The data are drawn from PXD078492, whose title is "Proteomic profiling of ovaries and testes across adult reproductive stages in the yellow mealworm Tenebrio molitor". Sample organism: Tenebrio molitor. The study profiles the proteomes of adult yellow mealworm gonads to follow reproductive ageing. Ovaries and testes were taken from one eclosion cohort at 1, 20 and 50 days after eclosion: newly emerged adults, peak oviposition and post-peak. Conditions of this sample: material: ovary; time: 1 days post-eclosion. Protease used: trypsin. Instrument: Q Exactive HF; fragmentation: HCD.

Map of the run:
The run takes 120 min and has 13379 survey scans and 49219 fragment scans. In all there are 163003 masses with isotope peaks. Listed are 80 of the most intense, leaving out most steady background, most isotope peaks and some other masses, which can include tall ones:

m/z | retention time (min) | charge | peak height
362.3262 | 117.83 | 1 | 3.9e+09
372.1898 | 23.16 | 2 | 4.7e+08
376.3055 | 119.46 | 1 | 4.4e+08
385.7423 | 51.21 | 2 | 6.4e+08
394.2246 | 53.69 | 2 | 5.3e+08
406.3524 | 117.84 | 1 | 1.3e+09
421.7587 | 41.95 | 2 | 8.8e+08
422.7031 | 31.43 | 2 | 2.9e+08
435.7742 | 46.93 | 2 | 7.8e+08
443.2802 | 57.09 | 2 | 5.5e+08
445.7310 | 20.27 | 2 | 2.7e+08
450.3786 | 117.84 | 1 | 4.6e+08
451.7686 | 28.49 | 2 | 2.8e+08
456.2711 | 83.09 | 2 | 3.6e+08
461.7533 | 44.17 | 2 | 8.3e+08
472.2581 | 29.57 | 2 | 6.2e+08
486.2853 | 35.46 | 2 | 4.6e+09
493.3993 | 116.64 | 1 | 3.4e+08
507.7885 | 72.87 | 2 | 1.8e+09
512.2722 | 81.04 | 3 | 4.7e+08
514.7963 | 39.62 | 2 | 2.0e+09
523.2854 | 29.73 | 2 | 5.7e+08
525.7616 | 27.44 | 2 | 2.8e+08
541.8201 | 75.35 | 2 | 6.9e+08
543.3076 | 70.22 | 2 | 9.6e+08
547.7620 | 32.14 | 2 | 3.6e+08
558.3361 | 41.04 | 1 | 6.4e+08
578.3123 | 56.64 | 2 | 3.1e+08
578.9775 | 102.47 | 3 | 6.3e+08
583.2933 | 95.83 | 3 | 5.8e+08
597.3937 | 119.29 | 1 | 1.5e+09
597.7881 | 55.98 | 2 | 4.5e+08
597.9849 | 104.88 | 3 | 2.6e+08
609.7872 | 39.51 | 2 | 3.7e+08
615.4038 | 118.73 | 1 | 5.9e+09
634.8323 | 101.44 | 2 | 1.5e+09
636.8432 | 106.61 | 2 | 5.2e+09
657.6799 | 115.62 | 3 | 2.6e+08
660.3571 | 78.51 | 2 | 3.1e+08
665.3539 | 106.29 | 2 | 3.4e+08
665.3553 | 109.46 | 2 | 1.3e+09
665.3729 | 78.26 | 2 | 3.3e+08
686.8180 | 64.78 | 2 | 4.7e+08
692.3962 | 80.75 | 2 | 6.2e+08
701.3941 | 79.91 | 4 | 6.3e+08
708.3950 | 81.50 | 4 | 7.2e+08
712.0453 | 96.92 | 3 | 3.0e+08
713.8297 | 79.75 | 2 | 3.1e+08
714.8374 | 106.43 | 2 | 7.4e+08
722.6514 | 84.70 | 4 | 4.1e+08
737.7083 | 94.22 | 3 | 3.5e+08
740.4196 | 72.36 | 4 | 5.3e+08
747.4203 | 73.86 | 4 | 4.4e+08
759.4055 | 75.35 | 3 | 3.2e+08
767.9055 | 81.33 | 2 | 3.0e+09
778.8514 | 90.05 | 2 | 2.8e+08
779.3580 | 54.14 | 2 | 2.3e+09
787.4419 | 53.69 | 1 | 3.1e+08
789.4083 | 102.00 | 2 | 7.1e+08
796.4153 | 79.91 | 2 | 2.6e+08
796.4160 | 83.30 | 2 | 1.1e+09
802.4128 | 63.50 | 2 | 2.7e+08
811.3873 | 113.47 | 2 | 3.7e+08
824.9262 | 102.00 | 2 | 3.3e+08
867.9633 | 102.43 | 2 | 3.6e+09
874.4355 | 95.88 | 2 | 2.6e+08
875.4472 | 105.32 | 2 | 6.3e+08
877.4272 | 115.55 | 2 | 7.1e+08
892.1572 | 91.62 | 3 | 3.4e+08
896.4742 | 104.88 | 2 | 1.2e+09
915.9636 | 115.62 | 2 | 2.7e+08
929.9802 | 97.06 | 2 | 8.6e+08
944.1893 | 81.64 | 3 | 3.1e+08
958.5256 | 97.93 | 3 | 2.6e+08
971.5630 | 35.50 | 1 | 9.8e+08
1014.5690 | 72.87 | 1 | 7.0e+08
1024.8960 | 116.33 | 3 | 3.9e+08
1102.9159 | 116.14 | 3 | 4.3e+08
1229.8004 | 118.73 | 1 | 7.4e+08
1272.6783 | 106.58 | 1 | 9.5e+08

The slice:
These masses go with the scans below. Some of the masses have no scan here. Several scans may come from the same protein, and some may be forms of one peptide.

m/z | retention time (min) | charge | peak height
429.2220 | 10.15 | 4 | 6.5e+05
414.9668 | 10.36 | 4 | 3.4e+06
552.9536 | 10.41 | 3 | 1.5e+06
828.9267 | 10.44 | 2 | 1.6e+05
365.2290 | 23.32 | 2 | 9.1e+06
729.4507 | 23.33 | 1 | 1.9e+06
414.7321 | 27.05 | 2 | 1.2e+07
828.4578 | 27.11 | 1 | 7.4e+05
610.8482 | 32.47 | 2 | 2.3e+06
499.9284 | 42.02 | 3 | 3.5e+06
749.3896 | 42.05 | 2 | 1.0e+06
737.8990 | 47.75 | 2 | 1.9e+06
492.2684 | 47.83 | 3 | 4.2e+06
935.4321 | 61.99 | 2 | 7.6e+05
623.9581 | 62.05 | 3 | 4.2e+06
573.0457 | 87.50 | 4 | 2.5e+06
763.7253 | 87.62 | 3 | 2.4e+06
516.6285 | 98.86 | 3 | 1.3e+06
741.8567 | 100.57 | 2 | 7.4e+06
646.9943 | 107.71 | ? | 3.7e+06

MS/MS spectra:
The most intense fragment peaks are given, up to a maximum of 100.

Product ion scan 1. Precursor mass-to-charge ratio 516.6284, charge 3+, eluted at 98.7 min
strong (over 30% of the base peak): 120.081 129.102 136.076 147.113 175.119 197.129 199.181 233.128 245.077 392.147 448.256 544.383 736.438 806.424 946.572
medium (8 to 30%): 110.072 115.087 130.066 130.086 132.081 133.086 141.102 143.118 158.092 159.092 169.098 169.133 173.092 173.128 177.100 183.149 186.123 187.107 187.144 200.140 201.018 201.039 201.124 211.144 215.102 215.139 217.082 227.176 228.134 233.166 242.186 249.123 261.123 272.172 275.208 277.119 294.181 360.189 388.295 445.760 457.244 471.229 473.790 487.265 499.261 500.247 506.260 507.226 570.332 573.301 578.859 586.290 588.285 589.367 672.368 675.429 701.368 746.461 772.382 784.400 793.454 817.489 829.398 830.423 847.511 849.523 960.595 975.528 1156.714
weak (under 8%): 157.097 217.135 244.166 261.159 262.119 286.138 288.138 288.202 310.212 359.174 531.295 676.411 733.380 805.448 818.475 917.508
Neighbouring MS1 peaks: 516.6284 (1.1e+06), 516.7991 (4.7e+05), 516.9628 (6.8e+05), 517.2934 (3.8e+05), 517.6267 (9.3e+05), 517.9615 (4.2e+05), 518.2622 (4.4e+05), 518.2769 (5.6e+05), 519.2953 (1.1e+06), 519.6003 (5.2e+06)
Peaks accounted for:
y1 +K	147.113
y2 +K	275.208
y3 +L	388.295
y5 +GV	544.383
y6 +M	675.429
y7 +A	746.461
y8 +T	847.511
y9 +I	960.595
y11 +PV	1156.714
y11 2+	578.859
b5	588.285
b6 +I	701.368
y1-H2O	129.102
y1-NH3	130.086
b7-H2O	784.400
Imm-Y	136.076
Possible sequences:
* MPYPVITAMGVLKK (99%)
Source protein: Arginase (GEV33_009950, A0A8J6HE41)

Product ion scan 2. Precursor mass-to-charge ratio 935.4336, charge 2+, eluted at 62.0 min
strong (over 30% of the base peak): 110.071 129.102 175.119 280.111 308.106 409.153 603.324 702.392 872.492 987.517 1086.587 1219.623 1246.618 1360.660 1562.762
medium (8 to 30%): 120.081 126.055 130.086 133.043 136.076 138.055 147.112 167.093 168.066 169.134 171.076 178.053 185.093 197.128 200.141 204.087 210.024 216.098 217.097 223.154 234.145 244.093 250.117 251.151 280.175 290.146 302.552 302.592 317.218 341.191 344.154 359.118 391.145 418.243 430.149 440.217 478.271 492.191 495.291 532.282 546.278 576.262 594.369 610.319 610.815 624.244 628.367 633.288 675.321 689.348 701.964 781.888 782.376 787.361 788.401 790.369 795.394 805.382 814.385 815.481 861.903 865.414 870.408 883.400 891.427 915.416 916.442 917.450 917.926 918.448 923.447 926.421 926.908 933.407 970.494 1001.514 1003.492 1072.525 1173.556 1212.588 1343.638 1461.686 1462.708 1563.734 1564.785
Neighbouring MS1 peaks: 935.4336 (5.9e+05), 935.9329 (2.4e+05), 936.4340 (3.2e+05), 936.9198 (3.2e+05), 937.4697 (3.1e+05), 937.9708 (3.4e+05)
Peaks accounted for:
y1 +R	175.119
y2 +D	290.146
y3 +K	418.243
y4 +N	532.282
y5 +A	603.324
y6 +V	702.392
y7 +I	815.481
y8 +G	872.492
y9 +D	987.517
y10 +V	1086.587
y11 +C[+57.0215]	1246.618
y12 +N	1360.660
y14 +TT	1562.762
y14 2+	781.888
b2 +C[+57.0215]F	308.106
b3 +T	409.153
b5 +TN	624.244
y9-NH3	970.494
y12-NH3	1343.638
b3-H2O	391.145
b4-H2O	492.191
a1	133.043
a2	280.111
parent-H2O 2+	926.421
parent-NH3 2+	926.908
TN internal	216.098
Imm-F	120.081
Possible sequences:
* C[+57.0215]FTTNC[+57.0215]VDGIVANKDR (99%)
Source protein: Arginase (GEV33_009950, A0A8J6HE41)

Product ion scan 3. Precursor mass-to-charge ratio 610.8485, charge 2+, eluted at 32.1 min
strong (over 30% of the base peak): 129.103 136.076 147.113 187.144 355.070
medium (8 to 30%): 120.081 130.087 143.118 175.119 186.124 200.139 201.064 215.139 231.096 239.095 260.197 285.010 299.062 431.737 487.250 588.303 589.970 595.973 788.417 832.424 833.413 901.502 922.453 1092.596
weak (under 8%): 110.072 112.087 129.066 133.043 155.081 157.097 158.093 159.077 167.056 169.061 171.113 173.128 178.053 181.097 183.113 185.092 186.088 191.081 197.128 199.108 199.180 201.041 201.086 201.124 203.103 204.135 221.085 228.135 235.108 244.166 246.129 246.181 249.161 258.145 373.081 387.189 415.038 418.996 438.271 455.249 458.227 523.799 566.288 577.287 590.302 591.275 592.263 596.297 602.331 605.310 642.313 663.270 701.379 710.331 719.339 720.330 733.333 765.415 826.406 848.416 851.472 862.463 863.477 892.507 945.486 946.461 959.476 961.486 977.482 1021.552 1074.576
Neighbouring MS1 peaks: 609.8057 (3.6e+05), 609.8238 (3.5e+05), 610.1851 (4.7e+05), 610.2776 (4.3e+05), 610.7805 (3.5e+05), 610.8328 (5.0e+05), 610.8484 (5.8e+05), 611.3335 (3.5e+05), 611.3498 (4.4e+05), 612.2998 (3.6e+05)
Peaks accounted for:
y1 +K	147.113
y2 +I	260.197
y7	892.507
y8 +E	1021.552
y9 +A	1092.596
b2 +KA	200.139
b4 +EE	458.227
b7 +FKD	848.416
b8 +I	961.486
b9 +I	1074.576
y1-H2O	129.103
y1-NH3	130.087
b2-NH3	183.113
parent-NH3 2+	602.331
Imm-F	120.081
Possible sequences:
* KAEEFKDIIK (90%)
Source protein: Arginase (GEV33_009950, A0A8J6HE41)

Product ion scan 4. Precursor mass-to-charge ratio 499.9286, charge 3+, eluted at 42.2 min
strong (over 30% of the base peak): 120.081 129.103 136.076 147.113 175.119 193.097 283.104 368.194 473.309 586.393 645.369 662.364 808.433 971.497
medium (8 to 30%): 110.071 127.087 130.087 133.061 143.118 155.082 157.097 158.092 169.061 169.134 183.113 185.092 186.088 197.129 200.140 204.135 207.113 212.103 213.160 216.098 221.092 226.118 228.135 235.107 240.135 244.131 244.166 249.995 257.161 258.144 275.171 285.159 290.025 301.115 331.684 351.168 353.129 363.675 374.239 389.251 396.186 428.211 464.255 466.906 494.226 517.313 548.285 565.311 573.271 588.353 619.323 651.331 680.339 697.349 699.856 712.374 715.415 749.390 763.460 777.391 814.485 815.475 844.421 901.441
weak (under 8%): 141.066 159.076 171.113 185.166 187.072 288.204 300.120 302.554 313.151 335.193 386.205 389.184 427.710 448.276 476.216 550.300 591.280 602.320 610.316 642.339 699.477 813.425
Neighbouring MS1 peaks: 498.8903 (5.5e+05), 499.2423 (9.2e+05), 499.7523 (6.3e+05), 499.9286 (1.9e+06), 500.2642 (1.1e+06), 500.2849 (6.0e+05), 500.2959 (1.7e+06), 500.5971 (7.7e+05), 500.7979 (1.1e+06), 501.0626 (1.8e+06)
Peaks accounted for:
y1 +R	175.119
y2 +L	288.204
y3 +T	389.251
y4 +Q	517.313
y5 +A	588.353
y6 +G	645.369
y7 +Y	808.433
y8 +Y	971.497
y9 2+ +K	550.300
y11 2+ +SD	651.331
y12 2+ +P	699.856
y12 3+	466.906
b2 +VP	197.129
y1-NH3	158.092
a2	169.134
parent 2+	749.390
PSD internal	300.120
SDKY internal	494.226
PSDKY internal	591.280
Imm-Y	136.076
Possible sequences:
* VPSDKYYGAQTLR (99%)
Source protein: Arginase (GEV33_009950, A0A8J6HE41)
Likely co-fragmented peptide: EGNILVVQK (2+), giving y1 147.113, b2 187.072, y2 275.171, b3 301.115, y3 374.239, y4 473.309, y5 586.393, y6 699.477

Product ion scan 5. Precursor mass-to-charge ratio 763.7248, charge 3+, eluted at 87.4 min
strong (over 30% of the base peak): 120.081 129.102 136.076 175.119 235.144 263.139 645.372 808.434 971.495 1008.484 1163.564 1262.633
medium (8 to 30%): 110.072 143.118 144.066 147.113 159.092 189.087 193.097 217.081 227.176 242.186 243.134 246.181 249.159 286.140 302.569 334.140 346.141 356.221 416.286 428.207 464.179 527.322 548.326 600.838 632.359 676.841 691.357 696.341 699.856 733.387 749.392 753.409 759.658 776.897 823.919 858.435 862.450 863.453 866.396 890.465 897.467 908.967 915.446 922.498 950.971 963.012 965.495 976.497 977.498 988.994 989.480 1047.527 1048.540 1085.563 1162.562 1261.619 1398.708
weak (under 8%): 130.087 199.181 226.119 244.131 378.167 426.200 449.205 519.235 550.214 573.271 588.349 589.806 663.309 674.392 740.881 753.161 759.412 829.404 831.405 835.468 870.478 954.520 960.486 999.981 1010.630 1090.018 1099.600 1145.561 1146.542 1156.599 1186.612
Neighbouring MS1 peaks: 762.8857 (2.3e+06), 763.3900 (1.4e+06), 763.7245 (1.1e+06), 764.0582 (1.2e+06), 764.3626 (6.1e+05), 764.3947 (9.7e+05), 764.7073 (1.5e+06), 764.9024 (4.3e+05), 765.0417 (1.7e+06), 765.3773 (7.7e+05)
Peaks accounted for:
y1 +R	175.119
y5	588.349
y6 +G	645.372
y7 +Y	808.434
y8 +Y	971.495
y9 +K	1099.600
y12 +PSD	1398.708
y12 2+	699.856
y13 2+ +V	749.392
y17 2+	963.012
b2 +DT	217.081
b5 +FGE	550.214
b6 +L	663.309
b8 +KV	890.465
b13 2+	740.881
b3-H2O	346.141
b19-H2O 2+	1048.540
a2	189.087
FGE internal	334.140
Imm-F	120.081
Imm-Y	136.076
Possible sequences:
* DTFGELKVPSDKYYGAQTLR as its M+1 isotope (99%)
Source protein: Arginase (GEV33_009950, A0A8J6HE41)

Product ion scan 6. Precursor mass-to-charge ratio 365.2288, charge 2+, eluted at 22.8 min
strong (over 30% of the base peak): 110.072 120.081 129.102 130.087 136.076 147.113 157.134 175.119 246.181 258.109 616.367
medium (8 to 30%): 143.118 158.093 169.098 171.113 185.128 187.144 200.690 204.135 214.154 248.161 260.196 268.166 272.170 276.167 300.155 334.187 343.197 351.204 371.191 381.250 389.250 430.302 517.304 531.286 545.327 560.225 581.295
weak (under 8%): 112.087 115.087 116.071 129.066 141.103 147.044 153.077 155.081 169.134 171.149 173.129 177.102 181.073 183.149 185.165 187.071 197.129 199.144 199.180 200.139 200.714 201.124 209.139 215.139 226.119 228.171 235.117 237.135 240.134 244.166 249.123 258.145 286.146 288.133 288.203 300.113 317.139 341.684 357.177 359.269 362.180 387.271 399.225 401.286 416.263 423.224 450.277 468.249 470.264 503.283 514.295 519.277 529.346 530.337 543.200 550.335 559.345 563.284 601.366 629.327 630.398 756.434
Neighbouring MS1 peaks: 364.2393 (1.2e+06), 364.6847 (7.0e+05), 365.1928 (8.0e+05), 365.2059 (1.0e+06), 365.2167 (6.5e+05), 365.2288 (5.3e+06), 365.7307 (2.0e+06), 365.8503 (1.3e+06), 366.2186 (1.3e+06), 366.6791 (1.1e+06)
Peaks accounted for:
y1 +K	147.113
y2 +V	246.181
y3 +I	359.269
y4 +A	430.302
y5 +D	545.327
y6 +A	616.367
b2 +IA	185.128
b3 +D	300.155
b4 +A	371.191
y1-H2O	129.102
y1-NH3	130.087
y2-H2O	228.171
a2	157.134
a4	343.197
ADA internal	258.109
DAIV internal	399.225
Possible sequences:
* IADAIVK (99%)
Source protein: Arginase (GEV33_009950, A0A8J6HE41)

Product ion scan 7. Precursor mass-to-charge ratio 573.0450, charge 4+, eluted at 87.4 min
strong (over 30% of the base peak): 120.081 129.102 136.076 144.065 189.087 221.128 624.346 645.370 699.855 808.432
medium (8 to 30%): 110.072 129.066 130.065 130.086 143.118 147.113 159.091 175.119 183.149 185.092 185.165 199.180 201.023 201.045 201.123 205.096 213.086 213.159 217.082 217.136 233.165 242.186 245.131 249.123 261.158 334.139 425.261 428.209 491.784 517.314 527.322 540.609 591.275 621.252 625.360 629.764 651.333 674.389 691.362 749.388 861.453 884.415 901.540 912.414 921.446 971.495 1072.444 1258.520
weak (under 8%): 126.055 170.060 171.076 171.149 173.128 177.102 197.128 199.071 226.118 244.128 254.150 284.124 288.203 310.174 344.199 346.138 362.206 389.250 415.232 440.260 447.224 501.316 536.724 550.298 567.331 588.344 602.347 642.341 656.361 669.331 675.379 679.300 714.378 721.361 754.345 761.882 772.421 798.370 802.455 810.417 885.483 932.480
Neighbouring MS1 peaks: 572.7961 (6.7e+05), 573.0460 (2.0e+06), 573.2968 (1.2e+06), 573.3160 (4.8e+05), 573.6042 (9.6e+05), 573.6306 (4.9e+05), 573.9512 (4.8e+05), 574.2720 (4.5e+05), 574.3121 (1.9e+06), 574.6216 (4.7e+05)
Peaks accounted for:
y1 +R	175.119
y2 +L	288.203
y3 +T	389.250
y4 +Q	517.314
y5 +A	588.344
y6 +G	645.370
y7 +Y	808.432
y8 +Y	971.495
y9 2+ +K	550.298
y11 2+ +SD	651.333
y12 2+ +P	699.855
y13 2+ +V	749.388
y17 3+	642.341
y18 3+ +F	691.362
b2 +DT	217.082
b2-H2O	199.071
b3-H2O	346.138
a2	189.087
FGE internal	334.139
FGEL internal	447.224
PSDKY internal	591.275
PSDKYY internal	754.345
Imm-F	120.081
Imm-Y	136.076
Possible sequences:
* DTFGELKVPSDKYYGAQTLR as its M+1 isotope (99%)
Source protein: Arginase (GEV33_009950, A0A8J6HE41)

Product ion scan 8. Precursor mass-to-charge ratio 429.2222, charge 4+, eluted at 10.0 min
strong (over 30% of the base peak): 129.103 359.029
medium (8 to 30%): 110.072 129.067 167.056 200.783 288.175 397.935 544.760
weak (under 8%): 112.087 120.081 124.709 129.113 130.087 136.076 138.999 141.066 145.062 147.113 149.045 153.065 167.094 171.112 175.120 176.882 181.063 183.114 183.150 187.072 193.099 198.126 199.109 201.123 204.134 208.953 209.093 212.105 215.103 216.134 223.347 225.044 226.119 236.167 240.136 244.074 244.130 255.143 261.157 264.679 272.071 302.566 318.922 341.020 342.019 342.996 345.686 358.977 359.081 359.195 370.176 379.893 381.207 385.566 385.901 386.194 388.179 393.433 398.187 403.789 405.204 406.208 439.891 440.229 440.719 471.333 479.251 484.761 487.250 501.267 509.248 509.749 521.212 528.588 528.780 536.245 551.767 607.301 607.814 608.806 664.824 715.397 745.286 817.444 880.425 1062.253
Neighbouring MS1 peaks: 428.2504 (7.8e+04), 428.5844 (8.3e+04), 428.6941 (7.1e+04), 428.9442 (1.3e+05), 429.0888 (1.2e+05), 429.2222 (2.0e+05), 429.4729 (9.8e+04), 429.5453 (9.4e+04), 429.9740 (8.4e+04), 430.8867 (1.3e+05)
Peaks accounted for:
y1 +K	147.113
y2 +N	261.157
y7	880.425
y7 2+	440.719
y8 2+ +H	509.248
y10 2+ +PV	607.301
y10 3+	405.204
y11 2+ +D	664.824
b2 +LG	171.112
b5 +SKD	501.267
y1-H2O	129.103
y1-NH3	130.087
y2-NH3	244.130
b3-H2O	240.136
Imm-H	110.072
Possible sequences:
* LGSKDPVHPNDH[+57.0215]VNK (30%)
* LGSKDPVHPND[+57.0215]HVNK (10%)
The peaks do not settle the modification site.
Source protein: Arginase (GEV33_009950, A0A8J6HE41), if the peptide is right

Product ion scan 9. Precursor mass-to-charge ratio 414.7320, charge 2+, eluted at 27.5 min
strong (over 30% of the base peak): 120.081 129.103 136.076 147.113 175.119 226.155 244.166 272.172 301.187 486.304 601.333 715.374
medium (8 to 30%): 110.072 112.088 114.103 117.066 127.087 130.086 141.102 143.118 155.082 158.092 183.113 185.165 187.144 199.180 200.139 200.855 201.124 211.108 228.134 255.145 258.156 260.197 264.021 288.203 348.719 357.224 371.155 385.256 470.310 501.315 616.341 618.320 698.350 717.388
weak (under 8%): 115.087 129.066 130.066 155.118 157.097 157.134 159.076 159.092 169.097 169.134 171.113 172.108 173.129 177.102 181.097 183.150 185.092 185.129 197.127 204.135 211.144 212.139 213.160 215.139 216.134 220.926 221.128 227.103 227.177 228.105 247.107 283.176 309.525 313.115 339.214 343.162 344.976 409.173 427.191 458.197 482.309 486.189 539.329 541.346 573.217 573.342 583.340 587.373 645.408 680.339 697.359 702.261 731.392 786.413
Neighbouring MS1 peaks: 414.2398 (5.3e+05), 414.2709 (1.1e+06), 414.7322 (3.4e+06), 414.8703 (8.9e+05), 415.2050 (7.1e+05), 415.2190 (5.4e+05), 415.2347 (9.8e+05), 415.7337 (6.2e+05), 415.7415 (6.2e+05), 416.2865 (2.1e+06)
Peaks accounted for:
y1 +R	175.119
y2 +P	272.172
y3 +L	385.256
y4 +T	486.304
y5 +D	601.333
y6 +N	715.374
b2 +IN	228.134
b3 +D	343.162
y1-NH3	158.092
y2-NH3	255.145
y6-H2O	697.359
y6-NH3	698.350
b2-NH3	211.108
a2	200.139
Imm-R-NH3	112.088
Possible sequences:
* INDTLPR (99%)
Source protein: Arginase (GEV33_009950, A0A8J6HE41)

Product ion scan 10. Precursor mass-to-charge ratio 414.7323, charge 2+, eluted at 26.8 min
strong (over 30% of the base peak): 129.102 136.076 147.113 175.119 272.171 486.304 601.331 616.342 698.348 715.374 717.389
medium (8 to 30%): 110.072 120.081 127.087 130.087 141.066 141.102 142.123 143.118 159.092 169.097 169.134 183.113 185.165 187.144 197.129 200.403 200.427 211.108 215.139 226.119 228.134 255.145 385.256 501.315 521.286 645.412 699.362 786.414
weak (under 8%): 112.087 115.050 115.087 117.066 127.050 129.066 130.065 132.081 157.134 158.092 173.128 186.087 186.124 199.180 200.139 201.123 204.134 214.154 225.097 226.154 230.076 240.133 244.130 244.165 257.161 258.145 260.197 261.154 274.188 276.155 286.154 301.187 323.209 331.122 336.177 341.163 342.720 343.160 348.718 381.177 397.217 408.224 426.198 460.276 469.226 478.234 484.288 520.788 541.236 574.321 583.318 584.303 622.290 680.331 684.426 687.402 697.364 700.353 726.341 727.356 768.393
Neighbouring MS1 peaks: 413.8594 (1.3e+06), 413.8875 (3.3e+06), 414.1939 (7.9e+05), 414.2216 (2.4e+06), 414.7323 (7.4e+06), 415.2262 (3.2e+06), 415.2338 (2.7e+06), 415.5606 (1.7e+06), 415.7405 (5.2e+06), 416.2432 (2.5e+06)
Same precursor as scan 9. Recurring here: scan 9's b2, b3, y1, y2, y3, y4, y5 and y6.
Peaks accounted for:
y1 +R	175.119
y2 +P	272.171
y3 +L	385.256
y4 +T	486.304
y5 +D	601.331
y6 +N	715.374
b2 +IN	228.134
b3 +D	343.160
y1-NH3	158.092
y2-NH3	255.145
y5-H2O	583.318
y5-NH3	584.303
y6-H2O	697.364
y6-NH3	698.348
b2-NH3	211.108
b4-H2O	426.198
a2	200.139
Imm-R-NH3	112.087
Possible sequences:
* INDTLPR (99%)
Source protein: Arginase (GEV33_009950, A0A8J6HE41)

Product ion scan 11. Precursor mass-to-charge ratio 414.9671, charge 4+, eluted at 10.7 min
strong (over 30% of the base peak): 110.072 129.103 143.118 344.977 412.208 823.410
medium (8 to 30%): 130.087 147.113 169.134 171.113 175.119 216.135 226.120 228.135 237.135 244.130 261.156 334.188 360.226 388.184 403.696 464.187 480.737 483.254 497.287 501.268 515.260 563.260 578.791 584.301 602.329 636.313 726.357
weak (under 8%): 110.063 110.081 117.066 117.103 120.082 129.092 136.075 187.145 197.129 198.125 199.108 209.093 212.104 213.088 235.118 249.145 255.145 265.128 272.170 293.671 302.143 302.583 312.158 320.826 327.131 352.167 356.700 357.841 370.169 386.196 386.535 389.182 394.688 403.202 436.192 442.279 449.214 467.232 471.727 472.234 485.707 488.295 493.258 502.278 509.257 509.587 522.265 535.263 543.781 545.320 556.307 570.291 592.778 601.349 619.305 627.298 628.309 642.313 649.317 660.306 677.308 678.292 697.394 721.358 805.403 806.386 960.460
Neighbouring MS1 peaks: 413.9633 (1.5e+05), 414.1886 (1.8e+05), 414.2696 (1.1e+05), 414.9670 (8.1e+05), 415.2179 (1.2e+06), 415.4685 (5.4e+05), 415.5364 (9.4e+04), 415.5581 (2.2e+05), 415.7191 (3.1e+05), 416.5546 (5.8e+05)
Peaks accounted for:
y1 +K	147.113
y2 +N	261.156
y3 +V	360.226
y4 +H	497.287
y4 2+	249.145
y6 +ND	726.357
y7 +P	823.410
y7 2+	412.208
y8 +H	960.460
y8 2+	480.737
y8 3+	320.826
y10 2+ +PV	578.791
y10 3+	386.196
y11 2+ +D	636.313
y12 3+ +K	467.232
y14 3+ +GS	515.260
b2 +LG	171.113
b5 +SKD	501.268
b7 +PV	697.394
b12 2+	649.317
y1-H2O	129.103
y1-NH3	130.087
y2-NH3	244.130
y7-H2O	805.403
y7-NH3	806.386
y7-H2O 2+	403.202
y7-NH3 2+	403.696
y8-H2O 2+	471.727
y10-NH3 2+	570.291
y11-H2O 2+	627.298
b5-H2O	483.254
a2	143.118
PV-CO internal	169.134
PV internal	197.129
SK-H2O internal	198.125
PN internal	212.104
DP internal	213.088
SK internal	216.135
HP internal	235.118
VH internal	237.135
DPV internal	312.158
PND internal	327.131
PVH internal	334.188
GSKD internal	388.184
DPVH internal	449.214
HPND internal	464.187
PNDHV internal	563.260
Imm-H	110.072
Possible sequences:
* LGSKDPVHPNDHVNK (99%)
Source protein: Arginase (GEV33_009950, A0A8J6HE41)

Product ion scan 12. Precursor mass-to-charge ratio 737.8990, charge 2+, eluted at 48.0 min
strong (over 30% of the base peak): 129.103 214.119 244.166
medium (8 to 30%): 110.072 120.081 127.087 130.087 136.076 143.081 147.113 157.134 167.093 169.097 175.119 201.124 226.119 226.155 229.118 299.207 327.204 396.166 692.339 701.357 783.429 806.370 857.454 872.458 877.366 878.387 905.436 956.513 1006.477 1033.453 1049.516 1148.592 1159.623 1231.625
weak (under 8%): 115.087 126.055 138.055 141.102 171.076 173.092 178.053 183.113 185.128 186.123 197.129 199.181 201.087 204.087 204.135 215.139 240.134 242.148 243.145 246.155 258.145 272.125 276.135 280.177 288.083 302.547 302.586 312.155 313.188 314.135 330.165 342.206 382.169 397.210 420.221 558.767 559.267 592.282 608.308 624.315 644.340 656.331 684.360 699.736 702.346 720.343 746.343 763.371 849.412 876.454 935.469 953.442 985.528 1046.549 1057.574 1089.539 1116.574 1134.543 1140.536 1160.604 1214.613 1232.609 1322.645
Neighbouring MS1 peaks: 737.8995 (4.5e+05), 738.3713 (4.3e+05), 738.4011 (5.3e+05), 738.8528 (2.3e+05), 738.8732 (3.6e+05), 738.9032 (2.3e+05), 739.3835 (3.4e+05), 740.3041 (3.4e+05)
Peaks accounted for:
y1 +K	147.113
y2 +P	244.166
y8	935.469
y9 +N	1049.516
y10 +V	1148.592
b2 +AA	143.081
b3 +A	214.119
b4 +I	327.204
b8	783.429
b12	1231.625
y1-H2O	129.103
y1-NH3	130.087
y2-H2O	226.155
b12-NH3	1214.613
b13-NH3 2+	656.331
a2	115.087
a3	186.123
a4	299.207
Imm-Y	136.076
Possible sequences:
* AAAIVNKDYGLDPK (99%)
Source protein: Arginase (GEV33_009950, A0A8J6HE41)

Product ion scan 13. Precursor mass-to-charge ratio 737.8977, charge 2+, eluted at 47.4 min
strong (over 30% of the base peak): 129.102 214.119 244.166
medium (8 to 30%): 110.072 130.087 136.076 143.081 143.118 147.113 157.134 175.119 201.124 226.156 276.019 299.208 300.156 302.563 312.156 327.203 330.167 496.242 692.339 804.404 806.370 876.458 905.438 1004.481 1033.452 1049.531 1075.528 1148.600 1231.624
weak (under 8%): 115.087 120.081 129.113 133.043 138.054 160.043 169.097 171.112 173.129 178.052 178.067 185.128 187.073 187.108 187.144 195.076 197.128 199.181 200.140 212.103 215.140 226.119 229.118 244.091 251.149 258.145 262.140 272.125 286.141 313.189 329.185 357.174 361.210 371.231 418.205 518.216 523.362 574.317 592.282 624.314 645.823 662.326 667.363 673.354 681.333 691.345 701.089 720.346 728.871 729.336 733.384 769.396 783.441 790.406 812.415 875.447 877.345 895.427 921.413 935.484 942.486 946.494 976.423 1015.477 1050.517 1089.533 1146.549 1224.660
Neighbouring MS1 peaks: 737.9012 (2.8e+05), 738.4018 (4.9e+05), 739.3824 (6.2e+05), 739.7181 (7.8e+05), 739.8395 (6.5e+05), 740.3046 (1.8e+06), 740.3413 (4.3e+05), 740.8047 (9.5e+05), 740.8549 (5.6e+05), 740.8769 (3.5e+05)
Same precursor as scan 12. Shared peaks include that scan's b4, b8, b12, y1, y2, y8, y9 and y10.
Peaks accounted for:
y1 +K	147.113
y2 +P	244.166
y8	935.484
y9 +N	1049.531
y10 +V	1148.600
b2 +AA	143.081
b3 +A	214.119
b4 +I	327.203
b8	783.441
b9 +Y	946.494
b12 +GLD	1231.624
y1-H2O	129.102
y1-NH3	130.087
y2-H2O	226.156
a2	115.087
a4	299.208
GLD internal	286.141
Imm-Y	136.076
Possible sequences:
* AAAIVNKDYGLDPK (99%)
Source protein: Arginase (GEV33_009950, A0A8J6HE41)

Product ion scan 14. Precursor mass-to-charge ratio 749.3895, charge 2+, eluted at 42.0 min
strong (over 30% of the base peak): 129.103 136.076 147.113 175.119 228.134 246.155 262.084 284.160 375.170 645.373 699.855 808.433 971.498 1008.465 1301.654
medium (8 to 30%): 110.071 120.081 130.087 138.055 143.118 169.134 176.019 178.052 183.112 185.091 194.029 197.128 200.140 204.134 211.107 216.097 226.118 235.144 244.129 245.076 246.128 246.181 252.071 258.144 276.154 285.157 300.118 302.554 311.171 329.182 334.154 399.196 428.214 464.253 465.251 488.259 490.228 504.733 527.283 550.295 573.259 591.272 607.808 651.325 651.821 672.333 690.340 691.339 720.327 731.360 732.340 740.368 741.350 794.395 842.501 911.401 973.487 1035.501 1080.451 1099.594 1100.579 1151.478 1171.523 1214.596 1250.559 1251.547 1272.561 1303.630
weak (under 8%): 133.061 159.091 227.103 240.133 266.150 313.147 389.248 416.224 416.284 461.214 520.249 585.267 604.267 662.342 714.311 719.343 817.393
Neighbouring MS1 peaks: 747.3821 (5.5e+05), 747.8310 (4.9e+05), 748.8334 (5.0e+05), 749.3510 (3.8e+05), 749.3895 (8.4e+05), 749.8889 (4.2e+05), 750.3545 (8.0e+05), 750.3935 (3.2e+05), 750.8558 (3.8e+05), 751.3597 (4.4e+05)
Same neutral mass as scan 4, at another charge and at about the same time. The peaks in common include that scan's y1, y3, y6, y7, y8, y9 2+, y11 2+ and y12 2+.
Peaks accounted for:
y1 +R	175.119
y3 +TL	389.248
y6 +GAQ	645.373
y7 +Y	808.433
y8 +Y	971.498
y9 +K	1099.594
y9 2+	550.295
y10 +D	1214.596
y10 2+	607.808
y11 +S	1301.654
y11 2+	651.325
y12 2+ +P	699.855
b2 +VP	197.128
b3 +S	284.160
b5 +DK	527.283
b6 +Y	690.340
b12 2+	662.342
y12-NH3 2+	691.339
b3-H2O	266.150
b6-H2O	672.333
a2	169.134
PSD internal	300.118
PSDK internal	428.214
Imm-Y	136.076
y11 2+ 13C	651.821
Possible sequences:
* VPSDKYYGAQTLR (99%)
Source protein: Arginase (GEV33_009950, A0A8J6HE41)

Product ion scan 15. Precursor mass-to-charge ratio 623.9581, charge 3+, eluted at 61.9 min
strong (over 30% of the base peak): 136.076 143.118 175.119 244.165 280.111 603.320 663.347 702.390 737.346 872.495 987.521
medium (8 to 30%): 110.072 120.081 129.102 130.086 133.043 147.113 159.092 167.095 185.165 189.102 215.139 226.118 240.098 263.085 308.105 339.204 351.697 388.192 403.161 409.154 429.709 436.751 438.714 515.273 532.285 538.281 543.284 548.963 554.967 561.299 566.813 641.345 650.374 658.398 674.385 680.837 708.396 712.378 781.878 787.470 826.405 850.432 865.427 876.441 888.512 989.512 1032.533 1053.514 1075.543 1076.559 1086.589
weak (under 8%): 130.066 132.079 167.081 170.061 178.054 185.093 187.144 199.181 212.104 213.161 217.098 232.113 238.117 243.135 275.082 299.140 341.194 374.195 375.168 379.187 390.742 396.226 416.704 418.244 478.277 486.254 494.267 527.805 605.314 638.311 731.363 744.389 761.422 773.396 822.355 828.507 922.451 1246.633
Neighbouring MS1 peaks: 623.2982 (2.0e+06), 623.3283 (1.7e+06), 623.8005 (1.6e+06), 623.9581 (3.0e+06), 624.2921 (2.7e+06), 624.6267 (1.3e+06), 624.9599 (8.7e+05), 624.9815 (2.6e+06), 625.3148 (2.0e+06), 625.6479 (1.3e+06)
Same neutral mass as scan 2, in a different charge state and at about the same time. Recurring here: scan 2's y4, y5, y6, y8, y9, y10, y11 and y14 2+.
Peaks accounted for:
y1 +R	175.119
y3 +KD	418.244
y4 +N	532.285
y5 +A	603.320
y6 +V	702.390
y6 2+	351.697
y8 +GI	872.495
y8 2+	436.751
y9 +D	987.521
y9 2+	494.267
y10 +V	1086.589
y11 +C[+57.0215]	1246.633
y12 2+ +N	680.837
y13 2+ +T	731.363
y14 2+ +T	781.878
b2 +C[+57.0215]F	308.105
b3 +T	409.154
a1	133.043
a2	280.111
Imm-F	120.081
Possible sequences:
* C[+57.0215]FTTNC[+57.0215]VDGIVANKDR (99%)
Source protein: Arginase (GEV33_009950, A0A8J6HE41)

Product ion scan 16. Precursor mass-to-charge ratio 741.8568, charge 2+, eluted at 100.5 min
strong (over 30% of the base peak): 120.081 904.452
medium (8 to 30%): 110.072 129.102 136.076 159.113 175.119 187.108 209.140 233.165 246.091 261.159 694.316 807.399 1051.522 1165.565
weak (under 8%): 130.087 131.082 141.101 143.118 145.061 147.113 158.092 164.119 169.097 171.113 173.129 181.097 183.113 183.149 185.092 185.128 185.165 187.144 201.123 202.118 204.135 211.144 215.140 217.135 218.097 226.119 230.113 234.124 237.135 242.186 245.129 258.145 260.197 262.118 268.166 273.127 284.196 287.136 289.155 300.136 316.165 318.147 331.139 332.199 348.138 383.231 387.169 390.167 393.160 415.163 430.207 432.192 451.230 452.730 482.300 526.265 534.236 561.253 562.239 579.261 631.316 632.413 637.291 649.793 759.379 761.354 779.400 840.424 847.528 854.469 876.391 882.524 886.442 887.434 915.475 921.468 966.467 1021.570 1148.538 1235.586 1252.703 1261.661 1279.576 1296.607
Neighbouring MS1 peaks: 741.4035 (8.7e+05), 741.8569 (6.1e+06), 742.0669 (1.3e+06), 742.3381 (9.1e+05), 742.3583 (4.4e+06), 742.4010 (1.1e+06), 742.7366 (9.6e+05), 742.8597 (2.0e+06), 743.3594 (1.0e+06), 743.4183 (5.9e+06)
Peaks accounted for:
y1 +R	175.119
y3 +FE	451.230
y5 +GE	637.291
y6 +G	694.316
y7 +I	807.399
y8 +P	904.452
y8 2+	452.730
y9 +F	1051.522
y9 2+	526.265
y10 +N	1165.565
y11 +M	1296.607
b2 +SV	187.108
b3 +M	318.147
b4 +N	432.192
b5 +F	579.261
y1-NH3	158.092
y2-NH3	287.136
y8-H2O	886.442
y8-NH3	887.434
y10-NH3	1148.538
y11-NH3	1279.576
b2-H2O	169.097
b3-H2O	300.136
b4-NH3	415.163
b5-H2O	561.253
b5-NH3	562.239
a2	159.113
IG-CO internal	143.118
IG internal	171.113
PI-CO internal	183.149
PI internal	211.144
FP-CO internal	217.135
MN-CO internal	218.097
NF-CO internal	234.124
FP internal	245.129
MN internal	246.091
NF internal	262.118
PIG internal	268.166
MNF internal	393.160
Imm-F	120.081
Possible sequences:
* SVMNFPIGGEFER (99%)
Source protein: Arginase (GEV33_009950, A0A8J6HE41)

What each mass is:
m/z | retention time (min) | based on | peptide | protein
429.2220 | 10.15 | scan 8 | LGSKDPVHPNDH[+57.0215]VNK (only a guess) | Arginase (A0A8J6HE41), if the peptide is right
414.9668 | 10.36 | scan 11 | LGSKDPVHPNDHVNK | Arginase (A0A8J6HE41)
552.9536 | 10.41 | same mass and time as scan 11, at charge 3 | LGSKDPVHPNDHVNK | Arginase (A0A8J6HE41)
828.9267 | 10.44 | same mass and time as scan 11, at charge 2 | LGSKDPVHPNDHVNK | Arginase (A0A8J6HE41)
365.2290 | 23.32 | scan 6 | IADAIVK | Arginase (A0A8J6HE41)
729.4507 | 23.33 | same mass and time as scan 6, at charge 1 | IADAIVK | Arginase (A0A8J6HE41)
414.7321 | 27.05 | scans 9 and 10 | INDTLPR | Arginase (A0A8J6HE41)
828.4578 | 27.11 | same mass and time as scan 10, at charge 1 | INDTLPR | Arginase (A0A8J6HE41)
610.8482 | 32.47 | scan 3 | KAEEFKDIIK | Arginase (A0A8J6HE41)
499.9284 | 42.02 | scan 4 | VPSDKYYGAQTLR | Arginase (A0A8J6HE41)
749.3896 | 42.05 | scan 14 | VPSDKYYGAQTLR | Arginase (A0A8J6HE41)
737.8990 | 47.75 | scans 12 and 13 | AAAIVNKDYGLDPK | Arginase (A0A8J6HE41)
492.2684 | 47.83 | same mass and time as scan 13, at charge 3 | AAAIVNKDYGLDPK | Arginase (A0A8J6HE41)
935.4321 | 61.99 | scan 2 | C[+57.0215]FTTNC[+57.0215]VDGIVANKDR | Arginase (A0A8J6HE41)
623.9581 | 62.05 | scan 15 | C[+57.0215]FTTNC[+57.0215]VDGIVANKDR | Arginase (A0A8J6HE41)
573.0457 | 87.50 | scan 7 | DTFGELKVPSDKYYGAQTLR as its M+1 isotope | Arginase (A0A8J6HE41)
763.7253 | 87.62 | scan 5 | DTFGELKVPSDKYYGAQTLR as its M+1 isotope | Arginase (A0A8J6HE41)
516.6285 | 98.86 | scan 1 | MPYPVITAMGVLKK | Arginase (A0A8J6HE41)
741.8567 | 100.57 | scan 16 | SVMNFPIGGEFER | Arginase (A0A8J6HE41)
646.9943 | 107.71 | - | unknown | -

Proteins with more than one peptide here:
- Scans 1, 2, 3, 4, 5, 6, 7, 9, 10, 11, 12, 13, 14, 15 and 16: 10 peptides of Arginase (GEV33_009950, A0A8J6HE41). These scans cover residues 41-108, 156-170, 208-217, 249-255 and 416-431 of its 1798 residues. Scan 8 may belong here too.